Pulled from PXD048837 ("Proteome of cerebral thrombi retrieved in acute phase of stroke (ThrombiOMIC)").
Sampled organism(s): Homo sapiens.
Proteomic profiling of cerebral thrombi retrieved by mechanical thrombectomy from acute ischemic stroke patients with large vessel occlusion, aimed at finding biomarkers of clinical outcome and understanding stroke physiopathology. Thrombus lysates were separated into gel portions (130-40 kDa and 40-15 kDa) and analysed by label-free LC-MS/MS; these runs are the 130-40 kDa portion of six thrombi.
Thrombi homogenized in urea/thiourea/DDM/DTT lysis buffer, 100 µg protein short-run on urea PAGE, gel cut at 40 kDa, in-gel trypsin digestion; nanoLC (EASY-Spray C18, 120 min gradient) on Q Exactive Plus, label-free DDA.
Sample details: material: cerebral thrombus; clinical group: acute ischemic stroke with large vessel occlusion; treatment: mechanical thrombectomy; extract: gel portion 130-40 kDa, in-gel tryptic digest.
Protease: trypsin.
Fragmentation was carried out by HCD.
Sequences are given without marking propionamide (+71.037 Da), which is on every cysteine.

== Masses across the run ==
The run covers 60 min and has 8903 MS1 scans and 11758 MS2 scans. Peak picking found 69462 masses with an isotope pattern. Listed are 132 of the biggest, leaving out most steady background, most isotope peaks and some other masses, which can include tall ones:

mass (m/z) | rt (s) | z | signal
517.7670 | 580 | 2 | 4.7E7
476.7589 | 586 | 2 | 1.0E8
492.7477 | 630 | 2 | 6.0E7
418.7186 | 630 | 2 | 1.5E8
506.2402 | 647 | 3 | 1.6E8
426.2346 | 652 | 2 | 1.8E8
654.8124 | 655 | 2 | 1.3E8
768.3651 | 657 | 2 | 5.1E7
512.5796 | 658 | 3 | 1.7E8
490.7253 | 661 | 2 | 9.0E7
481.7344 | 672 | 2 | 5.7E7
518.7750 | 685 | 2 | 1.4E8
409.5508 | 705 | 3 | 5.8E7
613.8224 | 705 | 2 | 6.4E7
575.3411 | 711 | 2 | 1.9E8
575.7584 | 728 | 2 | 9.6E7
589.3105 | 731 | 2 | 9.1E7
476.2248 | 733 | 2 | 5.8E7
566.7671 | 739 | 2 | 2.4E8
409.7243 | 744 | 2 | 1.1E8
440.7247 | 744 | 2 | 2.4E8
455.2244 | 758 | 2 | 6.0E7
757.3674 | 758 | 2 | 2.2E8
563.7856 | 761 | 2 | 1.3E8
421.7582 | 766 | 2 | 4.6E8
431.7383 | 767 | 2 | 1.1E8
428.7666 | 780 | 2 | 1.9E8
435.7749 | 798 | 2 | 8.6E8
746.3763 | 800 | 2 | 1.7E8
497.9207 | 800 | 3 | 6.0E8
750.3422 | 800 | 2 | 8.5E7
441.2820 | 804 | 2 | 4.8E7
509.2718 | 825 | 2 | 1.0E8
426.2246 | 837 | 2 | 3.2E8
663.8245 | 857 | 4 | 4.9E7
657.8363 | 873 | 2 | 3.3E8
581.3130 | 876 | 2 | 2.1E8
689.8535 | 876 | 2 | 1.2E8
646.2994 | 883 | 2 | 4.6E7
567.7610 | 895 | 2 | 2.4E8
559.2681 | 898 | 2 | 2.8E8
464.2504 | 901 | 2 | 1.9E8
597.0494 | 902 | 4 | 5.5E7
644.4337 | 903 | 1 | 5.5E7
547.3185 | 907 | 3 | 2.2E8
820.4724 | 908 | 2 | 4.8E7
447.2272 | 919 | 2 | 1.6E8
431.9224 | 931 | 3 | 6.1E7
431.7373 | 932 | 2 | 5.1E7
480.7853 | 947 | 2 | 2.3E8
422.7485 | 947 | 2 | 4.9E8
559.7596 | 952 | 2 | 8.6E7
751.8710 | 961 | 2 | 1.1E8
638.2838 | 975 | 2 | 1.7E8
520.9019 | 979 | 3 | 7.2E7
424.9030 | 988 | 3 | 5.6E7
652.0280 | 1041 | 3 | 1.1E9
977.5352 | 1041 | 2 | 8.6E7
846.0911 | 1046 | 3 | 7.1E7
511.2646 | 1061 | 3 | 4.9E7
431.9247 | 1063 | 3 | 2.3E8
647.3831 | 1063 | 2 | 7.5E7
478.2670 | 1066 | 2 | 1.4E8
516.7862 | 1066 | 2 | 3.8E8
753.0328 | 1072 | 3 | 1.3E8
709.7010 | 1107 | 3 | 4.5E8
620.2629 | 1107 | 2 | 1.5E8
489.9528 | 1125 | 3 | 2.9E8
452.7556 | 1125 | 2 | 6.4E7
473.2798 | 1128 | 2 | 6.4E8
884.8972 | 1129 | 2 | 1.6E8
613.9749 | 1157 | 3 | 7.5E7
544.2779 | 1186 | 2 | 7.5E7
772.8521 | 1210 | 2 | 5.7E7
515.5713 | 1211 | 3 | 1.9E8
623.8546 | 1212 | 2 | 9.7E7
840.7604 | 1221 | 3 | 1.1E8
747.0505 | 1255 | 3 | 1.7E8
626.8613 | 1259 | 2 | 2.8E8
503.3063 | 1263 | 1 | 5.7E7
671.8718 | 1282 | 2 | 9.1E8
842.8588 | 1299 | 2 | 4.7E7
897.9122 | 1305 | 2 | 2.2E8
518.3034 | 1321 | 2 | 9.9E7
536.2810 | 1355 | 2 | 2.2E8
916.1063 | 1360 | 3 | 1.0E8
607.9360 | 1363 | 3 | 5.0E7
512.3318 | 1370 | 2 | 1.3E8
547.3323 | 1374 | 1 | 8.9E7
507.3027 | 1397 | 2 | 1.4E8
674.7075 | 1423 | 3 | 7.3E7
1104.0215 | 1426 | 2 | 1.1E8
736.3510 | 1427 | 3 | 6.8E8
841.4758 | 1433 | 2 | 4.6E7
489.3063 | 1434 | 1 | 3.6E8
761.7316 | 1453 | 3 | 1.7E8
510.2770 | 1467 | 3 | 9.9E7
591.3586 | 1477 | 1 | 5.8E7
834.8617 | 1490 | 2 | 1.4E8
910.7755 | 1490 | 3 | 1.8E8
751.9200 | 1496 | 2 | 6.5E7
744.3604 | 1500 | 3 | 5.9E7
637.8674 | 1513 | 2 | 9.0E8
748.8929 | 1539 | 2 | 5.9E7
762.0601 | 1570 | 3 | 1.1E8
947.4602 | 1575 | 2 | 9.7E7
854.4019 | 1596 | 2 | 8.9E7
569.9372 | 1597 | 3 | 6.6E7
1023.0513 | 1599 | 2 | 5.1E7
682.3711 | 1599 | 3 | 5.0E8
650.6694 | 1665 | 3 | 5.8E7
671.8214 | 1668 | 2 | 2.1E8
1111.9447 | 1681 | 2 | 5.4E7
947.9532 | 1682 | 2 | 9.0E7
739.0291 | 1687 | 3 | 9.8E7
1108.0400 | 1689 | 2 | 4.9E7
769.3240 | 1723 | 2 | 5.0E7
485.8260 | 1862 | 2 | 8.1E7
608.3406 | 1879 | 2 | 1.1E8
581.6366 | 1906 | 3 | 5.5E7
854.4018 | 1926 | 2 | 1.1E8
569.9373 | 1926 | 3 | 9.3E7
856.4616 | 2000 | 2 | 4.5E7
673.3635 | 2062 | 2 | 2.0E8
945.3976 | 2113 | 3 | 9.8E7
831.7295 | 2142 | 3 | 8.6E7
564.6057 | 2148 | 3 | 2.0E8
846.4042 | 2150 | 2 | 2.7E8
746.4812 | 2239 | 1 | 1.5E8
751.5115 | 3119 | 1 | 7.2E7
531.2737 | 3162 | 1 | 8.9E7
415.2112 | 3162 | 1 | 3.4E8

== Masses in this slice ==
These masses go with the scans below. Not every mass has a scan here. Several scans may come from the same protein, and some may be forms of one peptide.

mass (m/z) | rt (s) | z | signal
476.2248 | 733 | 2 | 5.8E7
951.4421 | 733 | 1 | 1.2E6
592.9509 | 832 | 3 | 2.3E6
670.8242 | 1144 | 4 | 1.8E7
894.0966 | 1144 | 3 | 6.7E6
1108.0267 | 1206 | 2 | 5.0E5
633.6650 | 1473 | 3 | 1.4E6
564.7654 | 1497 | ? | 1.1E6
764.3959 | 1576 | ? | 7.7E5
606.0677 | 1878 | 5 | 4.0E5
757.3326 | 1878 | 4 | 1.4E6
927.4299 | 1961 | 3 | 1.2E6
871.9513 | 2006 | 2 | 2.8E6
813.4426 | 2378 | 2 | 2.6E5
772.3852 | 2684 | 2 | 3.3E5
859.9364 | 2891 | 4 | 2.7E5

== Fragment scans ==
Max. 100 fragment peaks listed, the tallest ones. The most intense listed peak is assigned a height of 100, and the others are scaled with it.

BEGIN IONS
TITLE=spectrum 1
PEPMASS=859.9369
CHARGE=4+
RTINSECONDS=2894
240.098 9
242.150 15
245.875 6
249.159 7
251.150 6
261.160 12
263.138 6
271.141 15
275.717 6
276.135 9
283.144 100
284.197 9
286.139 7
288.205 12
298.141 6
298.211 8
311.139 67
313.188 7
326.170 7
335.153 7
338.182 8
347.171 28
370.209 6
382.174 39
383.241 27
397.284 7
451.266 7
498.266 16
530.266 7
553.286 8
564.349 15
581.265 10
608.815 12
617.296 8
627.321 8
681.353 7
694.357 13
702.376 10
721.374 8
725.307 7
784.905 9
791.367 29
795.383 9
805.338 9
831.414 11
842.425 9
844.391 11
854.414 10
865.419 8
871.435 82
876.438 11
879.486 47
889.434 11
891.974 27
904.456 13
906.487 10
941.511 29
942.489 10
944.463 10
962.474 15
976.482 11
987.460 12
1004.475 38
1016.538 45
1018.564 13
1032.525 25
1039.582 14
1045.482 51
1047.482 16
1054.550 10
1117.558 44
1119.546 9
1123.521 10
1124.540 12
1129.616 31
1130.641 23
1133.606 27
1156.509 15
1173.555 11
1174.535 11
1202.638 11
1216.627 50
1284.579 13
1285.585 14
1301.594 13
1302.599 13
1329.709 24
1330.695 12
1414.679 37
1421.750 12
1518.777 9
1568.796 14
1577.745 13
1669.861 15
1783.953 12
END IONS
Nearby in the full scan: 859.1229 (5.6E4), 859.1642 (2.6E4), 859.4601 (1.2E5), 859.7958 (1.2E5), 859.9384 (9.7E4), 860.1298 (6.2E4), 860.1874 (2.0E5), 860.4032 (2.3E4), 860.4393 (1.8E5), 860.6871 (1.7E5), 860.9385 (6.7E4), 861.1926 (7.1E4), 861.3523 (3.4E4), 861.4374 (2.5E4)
ID: DLGEENFKALVLIAFAQYLQQCPFEDHVK (confidence 99%)
Peak annotations:
* 284.197 = int(ALV)
* 286.139 = b3
* 298.211 = int(LIA)
* 347.171 = int(FAQ)
* 370.209 = int(LQQ)
* 383.241 = y3
* 397.284 = int(ALVL)
* 498.266 = y4
* 608.815 = b11++
* 805.338 = b7
* 844.391 = y13-H2O++
* 854.414 = y7-NH3
* 871.435 = y7
* 976.482 = a9
* 1004.475 = b9
* 1045.482 = y8
* 1117.558 = b10
* 1156.509 = y9-NH3
* 1216.627 = b11
* 1284.579 = y10-NH3
* 1285.585 = y10-NH3 M+1
* 1301.594 = y10
* 1302.599 = y10 M+1
* 1329.709 = b12
* 1414.679 = y11
* 1577.745 = y12

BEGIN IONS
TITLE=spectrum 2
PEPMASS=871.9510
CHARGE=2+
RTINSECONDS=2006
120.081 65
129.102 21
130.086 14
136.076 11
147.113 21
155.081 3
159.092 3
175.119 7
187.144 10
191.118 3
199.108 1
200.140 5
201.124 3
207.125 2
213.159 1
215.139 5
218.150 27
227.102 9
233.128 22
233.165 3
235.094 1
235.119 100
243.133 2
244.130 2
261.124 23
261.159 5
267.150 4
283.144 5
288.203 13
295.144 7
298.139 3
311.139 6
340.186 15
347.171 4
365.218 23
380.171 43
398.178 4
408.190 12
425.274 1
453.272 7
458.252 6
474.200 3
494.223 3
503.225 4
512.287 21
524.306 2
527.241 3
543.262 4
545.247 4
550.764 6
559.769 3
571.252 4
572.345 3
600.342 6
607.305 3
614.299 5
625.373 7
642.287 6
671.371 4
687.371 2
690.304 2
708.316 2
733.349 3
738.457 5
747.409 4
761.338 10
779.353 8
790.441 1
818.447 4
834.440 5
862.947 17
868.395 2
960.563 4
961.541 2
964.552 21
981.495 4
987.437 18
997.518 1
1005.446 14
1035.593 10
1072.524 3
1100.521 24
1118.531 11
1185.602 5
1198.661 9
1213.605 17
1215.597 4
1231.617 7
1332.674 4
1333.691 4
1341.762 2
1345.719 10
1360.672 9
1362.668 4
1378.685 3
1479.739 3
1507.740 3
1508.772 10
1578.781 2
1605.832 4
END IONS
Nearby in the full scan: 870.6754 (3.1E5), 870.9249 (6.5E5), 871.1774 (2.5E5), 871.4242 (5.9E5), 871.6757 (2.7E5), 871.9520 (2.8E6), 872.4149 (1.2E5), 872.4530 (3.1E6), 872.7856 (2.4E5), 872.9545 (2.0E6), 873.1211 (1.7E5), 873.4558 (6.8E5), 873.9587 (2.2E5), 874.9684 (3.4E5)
ID: HPYFYAPELLFFAK (confidence 99%)
Peak annotations:
* 120.081 = immonium F
* 129.102 = y1-H2O
* 130.086 = y1-NH3
* 136.076 = immonium Y
* 147.113 = y1
* 199.108 = int(PE-CO)
* 200.140 = y2-H2O
* 201.124 = y2-NH3
* 207.125 = a2
* 215.139 = int(EL-CO)
* 218.150 = y2
* 227.102 = int(PE)
* 233.128 = int(PY-CO)
* 233.165 = int(LF-CO)
* 235.119 = b2
* 243.133 = int(EL)
* 261.124 = int(PY)
* 261.159 = int(LF)
* 267.150 = int(FF-CO)
* 283.144 = int(YF-CO)
* 295.144 = int(FF)
* 298.139 = int(APE)
* 311.139 = int(YF)
* 340.186 = int(PEL)
* 365.218 = y3
* 380.171 = b3-H2O
* 398.178 = b3
* 408.190 = int(PYF)
* 453.272 = int(PELL)
* 474.200 = int(YFY)
* 494.223 = b8-H2O++
* 503.225 = b8++
* 512.287 = y4
* 527.241 = b4-H2O
* 545.247 = b4
* 550.764 = b9-H2O++
* 559.769 = b9++
* 571.252 = int(PYFY)
* 600.342 = int(PELLF)
* 607.305 = b10-H2O++
* 625.373 = y5
* 690.304 = b5-H2O
* 708.316 = b5
* 738.457 = y6
* 747.409 = int(PELLFF)
* 761.338 = b6-H2O
* 779.353 = b6
* 862.947 = precursor-H2O++
* 964.552 = y8
* 987.437 = b8-H2O
* 1005.446 = b8
* 1035.593 = y9
* 1100.521 = b9-H2O
* 1118.531 = b9
* 1198.661 = y10
* 1213.605 = b10-H2O
* 1231.617 = b10
* 1345.719 = y11
* 1360.672 = b11-H2O
* 1378.685 = b11
* 1507.740 = b12-H2O
* 1508.772 = y12
* 1578.781 = b13-H2O
* 1605.832 = y13

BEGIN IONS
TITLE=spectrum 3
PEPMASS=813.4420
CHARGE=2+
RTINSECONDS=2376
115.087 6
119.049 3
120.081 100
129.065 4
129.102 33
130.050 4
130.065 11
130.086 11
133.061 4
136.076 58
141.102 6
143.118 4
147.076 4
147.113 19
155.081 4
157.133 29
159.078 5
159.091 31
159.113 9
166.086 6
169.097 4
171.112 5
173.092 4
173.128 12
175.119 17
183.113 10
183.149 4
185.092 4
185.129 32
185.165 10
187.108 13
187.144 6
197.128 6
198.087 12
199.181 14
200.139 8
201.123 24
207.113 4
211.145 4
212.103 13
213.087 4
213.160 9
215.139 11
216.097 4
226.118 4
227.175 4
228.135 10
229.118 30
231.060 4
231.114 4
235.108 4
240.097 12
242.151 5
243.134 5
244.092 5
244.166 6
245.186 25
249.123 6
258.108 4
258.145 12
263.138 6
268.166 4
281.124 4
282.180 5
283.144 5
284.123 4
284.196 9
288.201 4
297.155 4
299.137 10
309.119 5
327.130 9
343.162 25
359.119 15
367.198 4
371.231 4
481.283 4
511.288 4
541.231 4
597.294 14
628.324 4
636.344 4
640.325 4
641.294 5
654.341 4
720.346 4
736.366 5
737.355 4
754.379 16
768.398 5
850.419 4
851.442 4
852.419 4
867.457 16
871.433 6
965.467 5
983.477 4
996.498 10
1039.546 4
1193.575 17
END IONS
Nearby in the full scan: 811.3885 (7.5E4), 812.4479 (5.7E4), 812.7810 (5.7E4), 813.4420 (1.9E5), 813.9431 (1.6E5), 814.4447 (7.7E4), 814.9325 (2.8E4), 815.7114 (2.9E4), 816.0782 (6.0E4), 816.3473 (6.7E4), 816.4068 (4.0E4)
ID: VENPNSLLEQSVALL (confidence 99%)
Peak annotations:
* 201.123 = a2
* 227.175 = y2-H2O
* 229.118 = b2
* 245.186 = y2
* 343.162 = b3
* 641.294 = b6
* 736.366 = b7-H2O
* 737.355 = b7-NH3
* 754.379 = b7
* 867.457 = b8
* 996.498 = b9
* 1193.575 = b11-H2O

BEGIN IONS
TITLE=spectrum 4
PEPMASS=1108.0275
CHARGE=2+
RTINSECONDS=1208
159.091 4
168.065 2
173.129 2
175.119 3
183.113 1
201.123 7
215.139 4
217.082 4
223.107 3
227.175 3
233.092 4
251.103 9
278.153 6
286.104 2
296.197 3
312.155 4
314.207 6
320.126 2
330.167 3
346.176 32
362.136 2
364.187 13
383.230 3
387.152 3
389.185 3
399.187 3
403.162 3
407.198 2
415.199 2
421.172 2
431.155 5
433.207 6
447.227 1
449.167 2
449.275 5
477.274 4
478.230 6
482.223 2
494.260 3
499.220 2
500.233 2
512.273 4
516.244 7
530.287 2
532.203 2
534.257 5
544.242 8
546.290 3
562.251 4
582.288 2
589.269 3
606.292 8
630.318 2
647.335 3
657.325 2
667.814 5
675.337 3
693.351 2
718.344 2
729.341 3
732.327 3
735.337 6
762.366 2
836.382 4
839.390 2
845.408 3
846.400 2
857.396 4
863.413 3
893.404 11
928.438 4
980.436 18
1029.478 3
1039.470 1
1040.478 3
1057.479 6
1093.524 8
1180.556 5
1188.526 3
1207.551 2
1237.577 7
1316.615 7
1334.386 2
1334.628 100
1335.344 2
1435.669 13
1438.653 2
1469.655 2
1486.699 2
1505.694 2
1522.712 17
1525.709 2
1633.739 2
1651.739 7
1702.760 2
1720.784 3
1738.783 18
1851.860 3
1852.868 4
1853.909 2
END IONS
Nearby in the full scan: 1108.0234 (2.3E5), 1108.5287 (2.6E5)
ID: YSILSESTPGSLSGTEQAEMK (confidence 99%)
Peak annotations:
* 173.129 = int(SI-CO)
* 183.113 = int(SI-H2O)
* 201.123 = int(SI)
* 217.082 = int(SE)
* 223.107 = a2
* 227.175 = int(IL)
* 233.092 = b2-H2O
* 251.103 = b2
* 278.153 = y2
* 296.197 = int(SIL-H2O)
* 312.155 = int(LSE-H2O)
* 314.207 = int(SIL)
* 330.167 = int(LSE)
* 346.176 = b3-H2O
* 364.187 = b3
* 389.185 = y3-H2O
* 407.198 = y3
* 449.275 = a4
* 477.274 = b4
* 478.230 = y4
* 546.290 = b5-H2O
* 589.269 = y5-NH3
* 606.292 = y5
* 667.814 = y13++
* 675.337 = b6-H2O
* 693.351 = b6
* 718.344 = y14++
* 735.337 = y6
* 762.366 = b7-H2O
* 836.382 = y7
* 863.413 = b8-H2O
* 893.404 = y8
* 980.436 = y9
* 1093.524 = y10
* 1180.556 = y11
* 1237.577 = y12
* 1316.615 = y13-H2O
* 1334.628 = y13
* 1435.669 = y14
* 1505.694 = y15-NH3
* 1522.712 = y15
* 1633.739 = y16-H2O
* 1651.739 = y16
* 1720.784 = b17-NH3
* 1738.783 = y17
* 1851.860 = y18
* 1852.868 = y18 M+1

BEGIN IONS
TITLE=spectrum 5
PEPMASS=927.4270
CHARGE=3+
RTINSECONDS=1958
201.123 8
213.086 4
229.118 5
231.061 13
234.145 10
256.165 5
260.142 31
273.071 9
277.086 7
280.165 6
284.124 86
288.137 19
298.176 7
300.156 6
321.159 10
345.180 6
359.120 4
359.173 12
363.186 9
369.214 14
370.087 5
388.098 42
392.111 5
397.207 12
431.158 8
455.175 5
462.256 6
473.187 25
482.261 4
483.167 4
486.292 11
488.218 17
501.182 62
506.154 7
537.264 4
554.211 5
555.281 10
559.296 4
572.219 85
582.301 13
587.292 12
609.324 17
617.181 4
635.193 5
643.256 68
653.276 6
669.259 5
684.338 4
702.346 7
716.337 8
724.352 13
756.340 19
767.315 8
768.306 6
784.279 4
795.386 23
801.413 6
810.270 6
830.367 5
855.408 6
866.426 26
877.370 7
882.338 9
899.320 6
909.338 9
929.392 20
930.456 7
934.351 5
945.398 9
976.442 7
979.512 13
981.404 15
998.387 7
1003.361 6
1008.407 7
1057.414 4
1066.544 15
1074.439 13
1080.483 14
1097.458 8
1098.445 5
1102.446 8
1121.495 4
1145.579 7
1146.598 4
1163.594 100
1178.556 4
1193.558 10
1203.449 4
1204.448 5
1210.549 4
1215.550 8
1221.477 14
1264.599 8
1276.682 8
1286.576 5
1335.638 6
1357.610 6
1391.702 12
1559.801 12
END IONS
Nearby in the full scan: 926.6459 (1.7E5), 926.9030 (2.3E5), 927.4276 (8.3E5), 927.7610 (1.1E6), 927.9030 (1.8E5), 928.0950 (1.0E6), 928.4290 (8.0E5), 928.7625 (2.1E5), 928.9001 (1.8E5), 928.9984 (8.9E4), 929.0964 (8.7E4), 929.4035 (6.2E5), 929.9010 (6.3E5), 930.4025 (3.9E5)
ID: CIAEVENDEM[Oxidation]PADLPSLAADFVESK (confidence 99%)
Peak annotations:
* 234.145 = y2
* 256.165 = int(LAA)
* 260.142 = a2
* 280.165 = int(LPS-H2O)
* 284.124 = int(PAD)
* 288.137 = b2
* 298.176 = int(LPS)
* 300.156 = int(AEV)
* 345.180 = y3-H2O
* 359.120 = int(END)
* 359.173 = b3
* 363.186 = y3
* 369.214 = int(PSLA)
* 392.111 = int(DEM[Oxidation])
* 397.207 = int(PADL)
* 431.158 = int(M[Oxidation]PAD)
* 462.256 = y4
* 488.218 = b4
* 506.154 = int(NDEM[Oxidation])
* 555.281 = int(PSLAAD)
* 582.301 = y11++
* 587.292 = b5
* 609.324 = y5
* 716.337 = b6
* 724.352 = y6
* 795.386 = y7
* 830.367 = b7
* 866.426 = y8
* 945.398 = b8
* 979.512 = y9
* 1057.414 = b9-NH3
* 1066.544 = y10
* 1074.439 = b9
* 1145.579 = y11-H2O
* 1163.594 = y11
* 1204.448 = b10-NH3
* 1221.477 = b10
* 1276.682 = y12
* 1391.702 = y13
* 1559.801 = y15

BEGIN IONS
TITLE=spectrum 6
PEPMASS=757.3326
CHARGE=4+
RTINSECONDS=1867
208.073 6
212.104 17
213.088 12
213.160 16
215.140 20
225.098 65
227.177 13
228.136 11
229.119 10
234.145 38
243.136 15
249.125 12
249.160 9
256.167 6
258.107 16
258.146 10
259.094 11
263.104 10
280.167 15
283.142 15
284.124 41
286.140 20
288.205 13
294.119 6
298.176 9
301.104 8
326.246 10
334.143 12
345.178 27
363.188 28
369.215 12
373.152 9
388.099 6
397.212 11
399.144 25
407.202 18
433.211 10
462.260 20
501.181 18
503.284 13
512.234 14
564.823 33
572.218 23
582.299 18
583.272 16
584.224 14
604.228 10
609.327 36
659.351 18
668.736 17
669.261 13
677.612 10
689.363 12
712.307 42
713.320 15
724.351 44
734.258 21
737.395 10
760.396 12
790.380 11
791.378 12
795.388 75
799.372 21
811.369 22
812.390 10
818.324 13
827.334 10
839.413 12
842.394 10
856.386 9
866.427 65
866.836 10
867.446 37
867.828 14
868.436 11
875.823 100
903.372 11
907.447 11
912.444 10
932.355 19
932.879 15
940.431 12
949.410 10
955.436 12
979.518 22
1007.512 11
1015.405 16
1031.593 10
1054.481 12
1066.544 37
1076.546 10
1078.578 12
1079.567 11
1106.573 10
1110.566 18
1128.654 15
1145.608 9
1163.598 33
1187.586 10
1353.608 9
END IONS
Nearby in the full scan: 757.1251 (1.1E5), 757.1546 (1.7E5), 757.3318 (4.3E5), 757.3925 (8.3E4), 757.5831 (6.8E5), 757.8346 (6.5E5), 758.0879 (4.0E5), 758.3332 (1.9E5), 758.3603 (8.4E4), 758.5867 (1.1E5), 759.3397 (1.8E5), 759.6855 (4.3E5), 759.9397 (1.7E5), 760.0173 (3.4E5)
Against scan 5, this peptide measures about 246.04 Da heavier. The peaks in common include that scan's y5, y6, y7, y8, y9, y10, y11 and y11++.
ID: SHCIAEVENDEMPADLPSLAADFVESK, carrying a calcium ion in place of two protons (+37.947 Da) at an undetermined site (confidence 90%)
Peak annotations:
* 225.098 = b2
* 229.119 = int(EV)
* 234.145 = y2
* 256.167 = int(LAA)
* 258.107 = int(AAD)
* 263.104 = int(DF)
* 280.167 = int(LPS-H2O)
* 284.124 = int(PAD)
* 298.176 = int(LPS)
* 334.143 = int(ADF)
* 345.178 = y3-H2O
* 363.188 = y3
* 369.215 = int(PSLA)
* 397.212 = int(PADL)
* 399.144 = b3
* 433.211 = int(ADFV)
* 462.260 = y4
* 512.234 = b4
* 582.299 = y11++
* 583.272 = b5
* 604.228 = b10++
* 609.327 = y5
* 668.736 = b11++
* 712.307 = b6
* 724.351 = y6
* 734.258 = b12++
* 795.388 = y7
* 811.369 = b7
* 818.324 = b14++
* 866.427 = y8
* 875.823 = b15++
* 932.355 = b16++
* 940.431 = b8
* 979.518 = y9
* 1015.405 = b18-H2O++
* 1054.481 = b9
* 1066.544 = y10
* 1163.598 = y11

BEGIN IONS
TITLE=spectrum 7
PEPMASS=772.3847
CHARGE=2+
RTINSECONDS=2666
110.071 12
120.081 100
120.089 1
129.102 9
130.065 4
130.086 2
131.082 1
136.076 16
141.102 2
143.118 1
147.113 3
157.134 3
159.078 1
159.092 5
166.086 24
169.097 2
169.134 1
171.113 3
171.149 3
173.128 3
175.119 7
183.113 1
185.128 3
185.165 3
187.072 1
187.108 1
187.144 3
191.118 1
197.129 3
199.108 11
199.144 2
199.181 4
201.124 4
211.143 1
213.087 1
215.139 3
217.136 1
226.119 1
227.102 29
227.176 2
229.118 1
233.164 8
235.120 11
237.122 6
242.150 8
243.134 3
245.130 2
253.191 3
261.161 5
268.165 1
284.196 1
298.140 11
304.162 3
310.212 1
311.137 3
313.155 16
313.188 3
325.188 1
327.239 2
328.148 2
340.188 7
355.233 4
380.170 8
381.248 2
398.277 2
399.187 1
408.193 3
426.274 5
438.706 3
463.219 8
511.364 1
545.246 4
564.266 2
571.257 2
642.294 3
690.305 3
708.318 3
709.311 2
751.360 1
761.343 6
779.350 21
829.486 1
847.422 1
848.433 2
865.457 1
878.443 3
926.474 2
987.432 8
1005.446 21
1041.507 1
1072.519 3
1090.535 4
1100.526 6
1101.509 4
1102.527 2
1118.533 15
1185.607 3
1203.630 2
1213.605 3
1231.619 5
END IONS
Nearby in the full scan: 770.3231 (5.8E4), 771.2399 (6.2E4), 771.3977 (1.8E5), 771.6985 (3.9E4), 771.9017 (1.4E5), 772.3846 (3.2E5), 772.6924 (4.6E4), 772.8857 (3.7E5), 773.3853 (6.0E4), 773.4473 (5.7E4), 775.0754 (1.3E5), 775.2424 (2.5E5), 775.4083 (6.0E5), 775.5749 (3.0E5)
Relative to scan 2, this peptide measures about 199.13 Da lighter. The peaks in common include that scan's b2, b4, b5, b6, b8, b9 and b10. Moved by the same mass: that scan's y3 to 166.086 (y1 here), y4 to 313.155 (y2 here).
ID: HPYFYAPELLFF (confidence 99%)
Peak annotations:
* 110.071 = immonium H
* 120.081 = immonium F
* 136.076 = immonium Y
* 141.102 = int(AP-CO)
* 166.086 = y1
* 169.097 = int(AP)
* 199.108 = int(PE-CO)
* 199.181 = int(LL-CO)
* 215.139 = int(EL-CO)
* 227.102 = int(PE)
* 227.176 = int(LL)
* 233.164 = int(LF-CO)
* 235.120 = b2
* 243.134 = int(EL)
* 261.161 = int(LF)
* 298.140 = int(APE)
* 311.137 = int(YF)
* 313.155 = y2
* 340.188 = int(PEL)
* 380.170 = b3-H2O
* 408.193 = int(PYF)
* 438.706 = b7++
* 545.246 = b4
* 571.257 = int(PYFY)
* 642.294 = int(PYFYA)
* 690.305 = b5-H2O
* 708.318 = b5
* 751.360 = a6
* 761.343 = b6-H2O
* 779.350 = b6
* 987.432 = b8-H2O
* 1005.446 = b8
* 1090.535 = a9
* 1100.526 = b9-H2O
* 1118.533 = b9
* 1213.605 = b10-H2O
* 1231.619 = b10

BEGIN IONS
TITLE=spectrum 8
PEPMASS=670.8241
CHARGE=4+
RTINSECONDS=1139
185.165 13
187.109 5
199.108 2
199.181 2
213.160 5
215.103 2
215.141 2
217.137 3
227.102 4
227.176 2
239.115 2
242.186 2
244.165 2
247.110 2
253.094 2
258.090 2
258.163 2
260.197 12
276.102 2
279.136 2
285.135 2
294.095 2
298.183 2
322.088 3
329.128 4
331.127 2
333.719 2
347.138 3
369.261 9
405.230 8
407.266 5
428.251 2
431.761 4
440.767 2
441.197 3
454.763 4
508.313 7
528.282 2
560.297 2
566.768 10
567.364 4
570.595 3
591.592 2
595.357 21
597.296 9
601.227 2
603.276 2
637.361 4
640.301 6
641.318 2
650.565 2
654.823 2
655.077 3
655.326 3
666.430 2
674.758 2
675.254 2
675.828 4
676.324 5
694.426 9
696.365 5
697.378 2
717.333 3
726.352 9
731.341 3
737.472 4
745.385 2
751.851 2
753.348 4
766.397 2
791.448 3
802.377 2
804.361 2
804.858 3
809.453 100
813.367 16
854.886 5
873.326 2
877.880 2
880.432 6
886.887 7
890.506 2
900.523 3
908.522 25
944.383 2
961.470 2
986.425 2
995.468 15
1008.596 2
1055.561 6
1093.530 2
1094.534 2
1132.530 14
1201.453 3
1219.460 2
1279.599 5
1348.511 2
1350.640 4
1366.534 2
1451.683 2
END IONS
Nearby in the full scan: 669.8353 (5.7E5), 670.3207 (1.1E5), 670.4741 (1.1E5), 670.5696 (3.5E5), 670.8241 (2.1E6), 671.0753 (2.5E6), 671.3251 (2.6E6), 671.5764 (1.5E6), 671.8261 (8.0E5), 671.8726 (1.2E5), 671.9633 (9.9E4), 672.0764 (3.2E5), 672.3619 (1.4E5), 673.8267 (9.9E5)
ID: LVRPEVDVM[Oxidation]CTAFHDNEETFLK (confidence 99%)
Peak annotations:
* 185.165 = a2
* 187.109 = int(VD-CO)
* 199.108 = int(PE-CO)
* 213.160 = b2
* 215.103 = int(VD)
* 227.102 = int(PE)
* 242.186 = y2-H2O
* 247.110 = int(VM[Oxidation])
* 253.094 = int(HD)
* 258.090 = int(CT-H2O)
* 260.197 = y2
* 276.102 = int(CT)
* 285.135 = int(FH)
* 294.095 = int(M[Oxidation]C-CO)
* 298.183 = b5++
* 322.088 = int(M[Oxidation]C)
* 329.128 = int(CTA-H2O)
* 347.138 = int(CTA)
* 369.261 = b3
* 405.230 = b7++
* 407.266 = y3
* 441.197 = int(PEVD)
* 454.763 = b8++
* 508.313 = y4
* 528.282 = b9++
* 566.768 = y9++
* 567.364 = a5
* 591.592 = y14+++
* 595.357 = b5
* 637.361 = y5
* 640.301 = y10++
* 654.823 = precursor-CH4SO++++
* 655.077 = precursor-CH4SO++++ M+1
* 655.326 = precursor-CH4SO++++ M+2
* 666.430 = a6
* 675.828 = y11++
* 676.324 = y11++ M+1
* 694.426 = b6
* 717.333 = y12-H2O++
* 726.352 = y12++
* 766.397 = y6
* 791.448 = b7-H2O
* 804.361 = y13-H2O++
* 804.858 = y13-NH3++
* 809.453 = b7
* 813.367 = y13++
* 854.886 = y14-CH4SO++
* 877.880 = y14-H2O++
* 886.887 = y14++
* 890.506 = b8-H2O
* 908.522 = b8
* 995.468 = y8
* 1055.561 = b9
* 1132.530 = y9
* 1279.599 = y10
* 1350.640 = y11
* 1451.683 = y12

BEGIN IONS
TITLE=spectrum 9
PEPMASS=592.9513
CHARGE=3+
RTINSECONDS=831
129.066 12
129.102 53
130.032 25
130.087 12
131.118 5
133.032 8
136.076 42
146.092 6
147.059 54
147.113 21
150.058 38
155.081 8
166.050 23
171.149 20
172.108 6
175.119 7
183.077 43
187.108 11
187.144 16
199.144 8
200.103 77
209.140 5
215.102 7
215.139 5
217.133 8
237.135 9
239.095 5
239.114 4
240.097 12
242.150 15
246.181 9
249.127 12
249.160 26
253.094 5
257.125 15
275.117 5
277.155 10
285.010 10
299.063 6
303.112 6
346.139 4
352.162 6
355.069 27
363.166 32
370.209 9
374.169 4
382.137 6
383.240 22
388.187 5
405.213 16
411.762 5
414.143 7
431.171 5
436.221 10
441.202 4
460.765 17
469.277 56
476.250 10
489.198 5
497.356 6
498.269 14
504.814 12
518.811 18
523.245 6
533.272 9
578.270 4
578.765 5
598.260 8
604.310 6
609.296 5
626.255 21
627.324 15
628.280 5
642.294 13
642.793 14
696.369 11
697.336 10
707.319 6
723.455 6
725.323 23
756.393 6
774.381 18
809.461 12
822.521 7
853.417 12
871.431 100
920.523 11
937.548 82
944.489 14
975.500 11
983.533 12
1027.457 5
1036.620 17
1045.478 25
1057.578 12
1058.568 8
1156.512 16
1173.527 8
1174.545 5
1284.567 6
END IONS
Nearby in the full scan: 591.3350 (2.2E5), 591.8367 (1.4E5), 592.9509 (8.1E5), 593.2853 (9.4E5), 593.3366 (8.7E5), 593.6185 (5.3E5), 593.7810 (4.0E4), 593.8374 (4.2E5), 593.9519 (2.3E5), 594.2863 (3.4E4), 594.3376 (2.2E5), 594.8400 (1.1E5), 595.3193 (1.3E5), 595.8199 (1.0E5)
Compared with scan 1, the neutral mass is about 1659.89 Da lighter. Shared peaks include scan 1's y3, y4, y7 and y8.
ID: AQYLQQCPFEDHVK (confidence 99%)
Peak annotations:
* 129.102 = y1-H2O
* 130.087 = y1-NH3
* 136.076 = immonium Y
* 147.113 = y1
* 172.108 = a2
* 183.077 = b2-NH3
* 200.103 = b2
* 246.181 = y2
* 346.139 = b3-NH3
* 352.162 = int(DHV)
* 363.166 = b3
* 370.209 = int(LQQ)
* 374.169 = int(PFE)
* 382.137 = int(EDH)
* 383.240 = y3
* 405.213 = int(QYL)
* 431.171 = int(QQC)
* 436.221 = y7++
* 476.250 = b4
* 489.198 = int(PFED)
* 498.269 = y4
* 523.245 = y8++
* 533.272 = int(QYLQ)
* 578.270 = y9-H2O++
* 578.765 = y9-NH3++
* 604.310 = b5
* 609.296 = y5-H2O
* 626.255 = int(PFEDH)
* 642.294 = y10-H2O++
* 642.793 = y10-NH3++
* 725.323 = int(PFEDHV)
* 774.381 = y6
* 871.431 = y7
* 1027.457 = y8-H2O
* 1045.478 = y8
* 1156.512 = y9-NH3
* 1173.527 = y9
* 1284.567 = y10-NH3

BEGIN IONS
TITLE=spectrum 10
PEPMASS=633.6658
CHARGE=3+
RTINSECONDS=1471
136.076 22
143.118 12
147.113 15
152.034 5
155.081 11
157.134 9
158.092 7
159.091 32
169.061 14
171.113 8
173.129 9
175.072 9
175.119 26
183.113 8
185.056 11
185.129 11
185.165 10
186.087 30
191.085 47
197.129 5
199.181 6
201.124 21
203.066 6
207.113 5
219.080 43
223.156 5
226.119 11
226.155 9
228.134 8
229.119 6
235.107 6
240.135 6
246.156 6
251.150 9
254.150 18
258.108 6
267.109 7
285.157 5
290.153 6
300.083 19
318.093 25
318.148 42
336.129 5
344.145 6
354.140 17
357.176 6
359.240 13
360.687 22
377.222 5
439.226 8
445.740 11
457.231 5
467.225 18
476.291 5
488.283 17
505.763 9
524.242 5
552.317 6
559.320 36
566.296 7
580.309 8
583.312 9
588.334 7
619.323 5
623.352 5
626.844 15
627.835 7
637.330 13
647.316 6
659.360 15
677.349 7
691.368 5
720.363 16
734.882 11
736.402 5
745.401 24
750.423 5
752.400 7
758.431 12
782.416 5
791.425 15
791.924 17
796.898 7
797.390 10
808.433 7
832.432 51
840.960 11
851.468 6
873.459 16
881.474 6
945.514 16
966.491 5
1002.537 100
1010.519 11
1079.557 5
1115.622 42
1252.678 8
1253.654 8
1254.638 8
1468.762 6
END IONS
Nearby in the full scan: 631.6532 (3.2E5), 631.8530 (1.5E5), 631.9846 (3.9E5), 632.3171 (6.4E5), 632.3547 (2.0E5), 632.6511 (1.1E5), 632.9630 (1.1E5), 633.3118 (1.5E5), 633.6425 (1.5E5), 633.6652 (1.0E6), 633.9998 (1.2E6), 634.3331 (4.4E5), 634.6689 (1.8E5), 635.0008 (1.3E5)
ID: M[Oxidation]AVISEHLGLSWAELAR (confidence 99%)
Peak annotations:
* 143.118 = int(AV-CO)
* 155.081 = b2-CH4SO
* 157.134 = int(LA-CO)
* 158.092 = y1-NH3
* 159.091 = immonium W
* 171.113 = int(AV)
* 173.129 = int(IS-CO)
* 175.119 = y1
* 183.113 = int(IS-H2O)
* 185.129 = int(LA)
* 191.085 = a2
* 201.124 = int(IS)
* 219.080 = b2
* 223.156 = int(HL-CO)
* 246.156 = y2
* 251.150 = int(HL)
* 254.150 = b3-CH4SO
* 267.109 = int(EH)
* 290.153 = a3
* 318.148 = b3
* 336.129 = int(SEH-H2O)
* 354.140 = int(SEH)
* 359.240 = y3
* 467.225 = int(ISEH)
* 488.283 = y4
* 559.320 = y5
* 583.312 = b6-CH4SO
* 626.844 = y11++
* 691.368 = y12++
* 734.882 = y13++
* 745.401 = y6
* 782.416 = y14-H2O++
* 791.425 = y14++
* 791.924 = y14++ M+1
* 832.432 = y7
* 840.960 = y15++
* 945.514 = y8
* 1002.537 = y9
* 1115.622 = y10
* 1252.678 = y11
* 1468.762 = y13
Probable co-eluting peptide: DSDIIEDVMVK, 2+, precursor 632.31. Ions: y1 147.113, b2 203.066, b3 318.093, y3 377.222, y4 476.291, y6 720.363

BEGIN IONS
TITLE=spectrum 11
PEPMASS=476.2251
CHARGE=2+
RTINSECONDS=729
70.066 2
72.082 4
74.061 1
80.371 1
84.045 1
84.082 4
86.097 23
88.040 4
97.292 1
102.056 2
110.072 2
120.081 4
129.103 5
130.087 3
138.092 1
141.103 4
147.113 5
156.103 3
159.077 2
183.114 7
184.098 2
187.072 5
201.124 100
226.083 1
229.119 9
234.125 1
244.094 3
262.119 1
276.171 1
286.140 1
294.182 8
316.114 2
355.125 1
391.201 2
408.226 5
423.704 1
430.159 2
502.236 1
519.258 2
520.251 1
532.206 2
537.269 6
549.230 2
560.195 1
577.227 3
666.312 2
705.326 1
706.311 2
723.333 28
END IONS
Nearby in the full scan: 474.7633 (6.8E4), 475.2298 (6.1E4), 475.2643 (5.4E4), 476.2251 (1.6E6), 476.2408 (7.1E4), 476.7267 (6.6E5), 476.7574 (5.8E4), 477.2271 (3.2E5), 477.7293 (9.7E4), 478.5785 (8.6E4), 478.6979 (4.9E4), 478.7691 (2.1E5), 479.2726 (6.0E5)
ID: DLGEENFK (confidence 99%)
Peak annotations:
* 84.045 = immonium E-H2O
* 84.082 = immonium K-NH3
* 86.097 = immonium L/I
* 88.040 = a1
* 102.056 = immonium E
* 120.081 = immonium F
* 129.103 = y1-H2O
* 130.087 = y1-NH3
* 147.113 = y1
* 159.077 = int(GE-CO)
* 187.072 = int(GE)
* 201.124 = a2
* 226.083 = int(EN-H2O)
* 229.119 = b2
* 234.125 = int(NF-CO)
* 244.094 = int(EN)
* 262.119 = int(NF)
* 276.171 = y2-H2O
* 286.140 = b3
* 294.182 = y2
* 316.114 = int(GEE)
* 391.201 = y3-NH3
* 408.226 = y3
* 430.159 = int(GEEN)
* 519.258 = y4-H2O
* 537.269 = y4
* 666.312 = y5
* 705.326 = y6-H2O
* 706.311 = y6-NH3
* 723.333 = y6

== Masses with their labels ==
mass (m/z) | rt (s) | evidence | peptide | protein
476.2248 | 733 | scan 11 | DLGEENFK | ALB
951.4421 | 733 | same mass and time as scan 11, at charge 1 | DLGEENFK | ALB
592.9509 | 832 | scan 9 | AQYLQQCPFEDHVK | ALB
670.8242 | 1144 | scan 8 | LVRPEVDVM[Oxidation]CTAFHDNEETFLK | ALB
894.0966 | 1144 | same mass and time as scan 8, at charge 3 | LVRPEVDVM[Oxidation]CTAFHDNEETFLK | ALB
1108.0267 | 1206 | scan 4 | YSILSESTPGSLSGTEQAEMK | ANK1
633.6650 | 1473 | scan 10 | M[Oxidation]AVISEHLGLSWAELAR | ANK1
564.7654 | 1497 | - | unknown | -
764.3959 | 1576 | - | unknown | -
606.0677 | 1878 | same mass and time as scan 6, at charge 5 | SHCIAEVENDEMPADLPSLAADFVESK plus a calcium ion in place of two protons (+37.947 Da), site not determined | ALB
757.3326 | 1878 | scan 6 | SHCIAEVENDEMPADLPSLAADFVESK with a calcium ion in place of two protons (+37.947 Da) (unlocalised) | ALB
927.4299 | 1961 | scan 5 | CIAEVENDEM[Oxidation]PADLPSLAADFVESK | ALB
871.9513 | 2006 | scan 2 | HPYFYAPELLFFAK | ALB
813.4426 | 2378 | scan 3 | VENPNSLLEQSVALL | ANK1
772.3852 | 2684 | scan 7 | HPYFYAPELLFF | ALB
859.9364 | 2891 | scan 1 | DLGEENFKALVLIAFAQYLQQCPFEDHVK | ALB

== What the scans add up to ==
- Scans 1, 2, 5, 6, 7, 8, 9 and 11: 8 peptides of Albumin (ALB, P02768). These scans cover residues 37-65, 139-160, 170-183 and 311-337 of its 609 residues.
- Scans 3, 4 and 10: 3 peptides of Ankyrin-1 (ANK1, P16157). These scans cover residues 1386-1423 and 1437-1451 of its 1881 residues.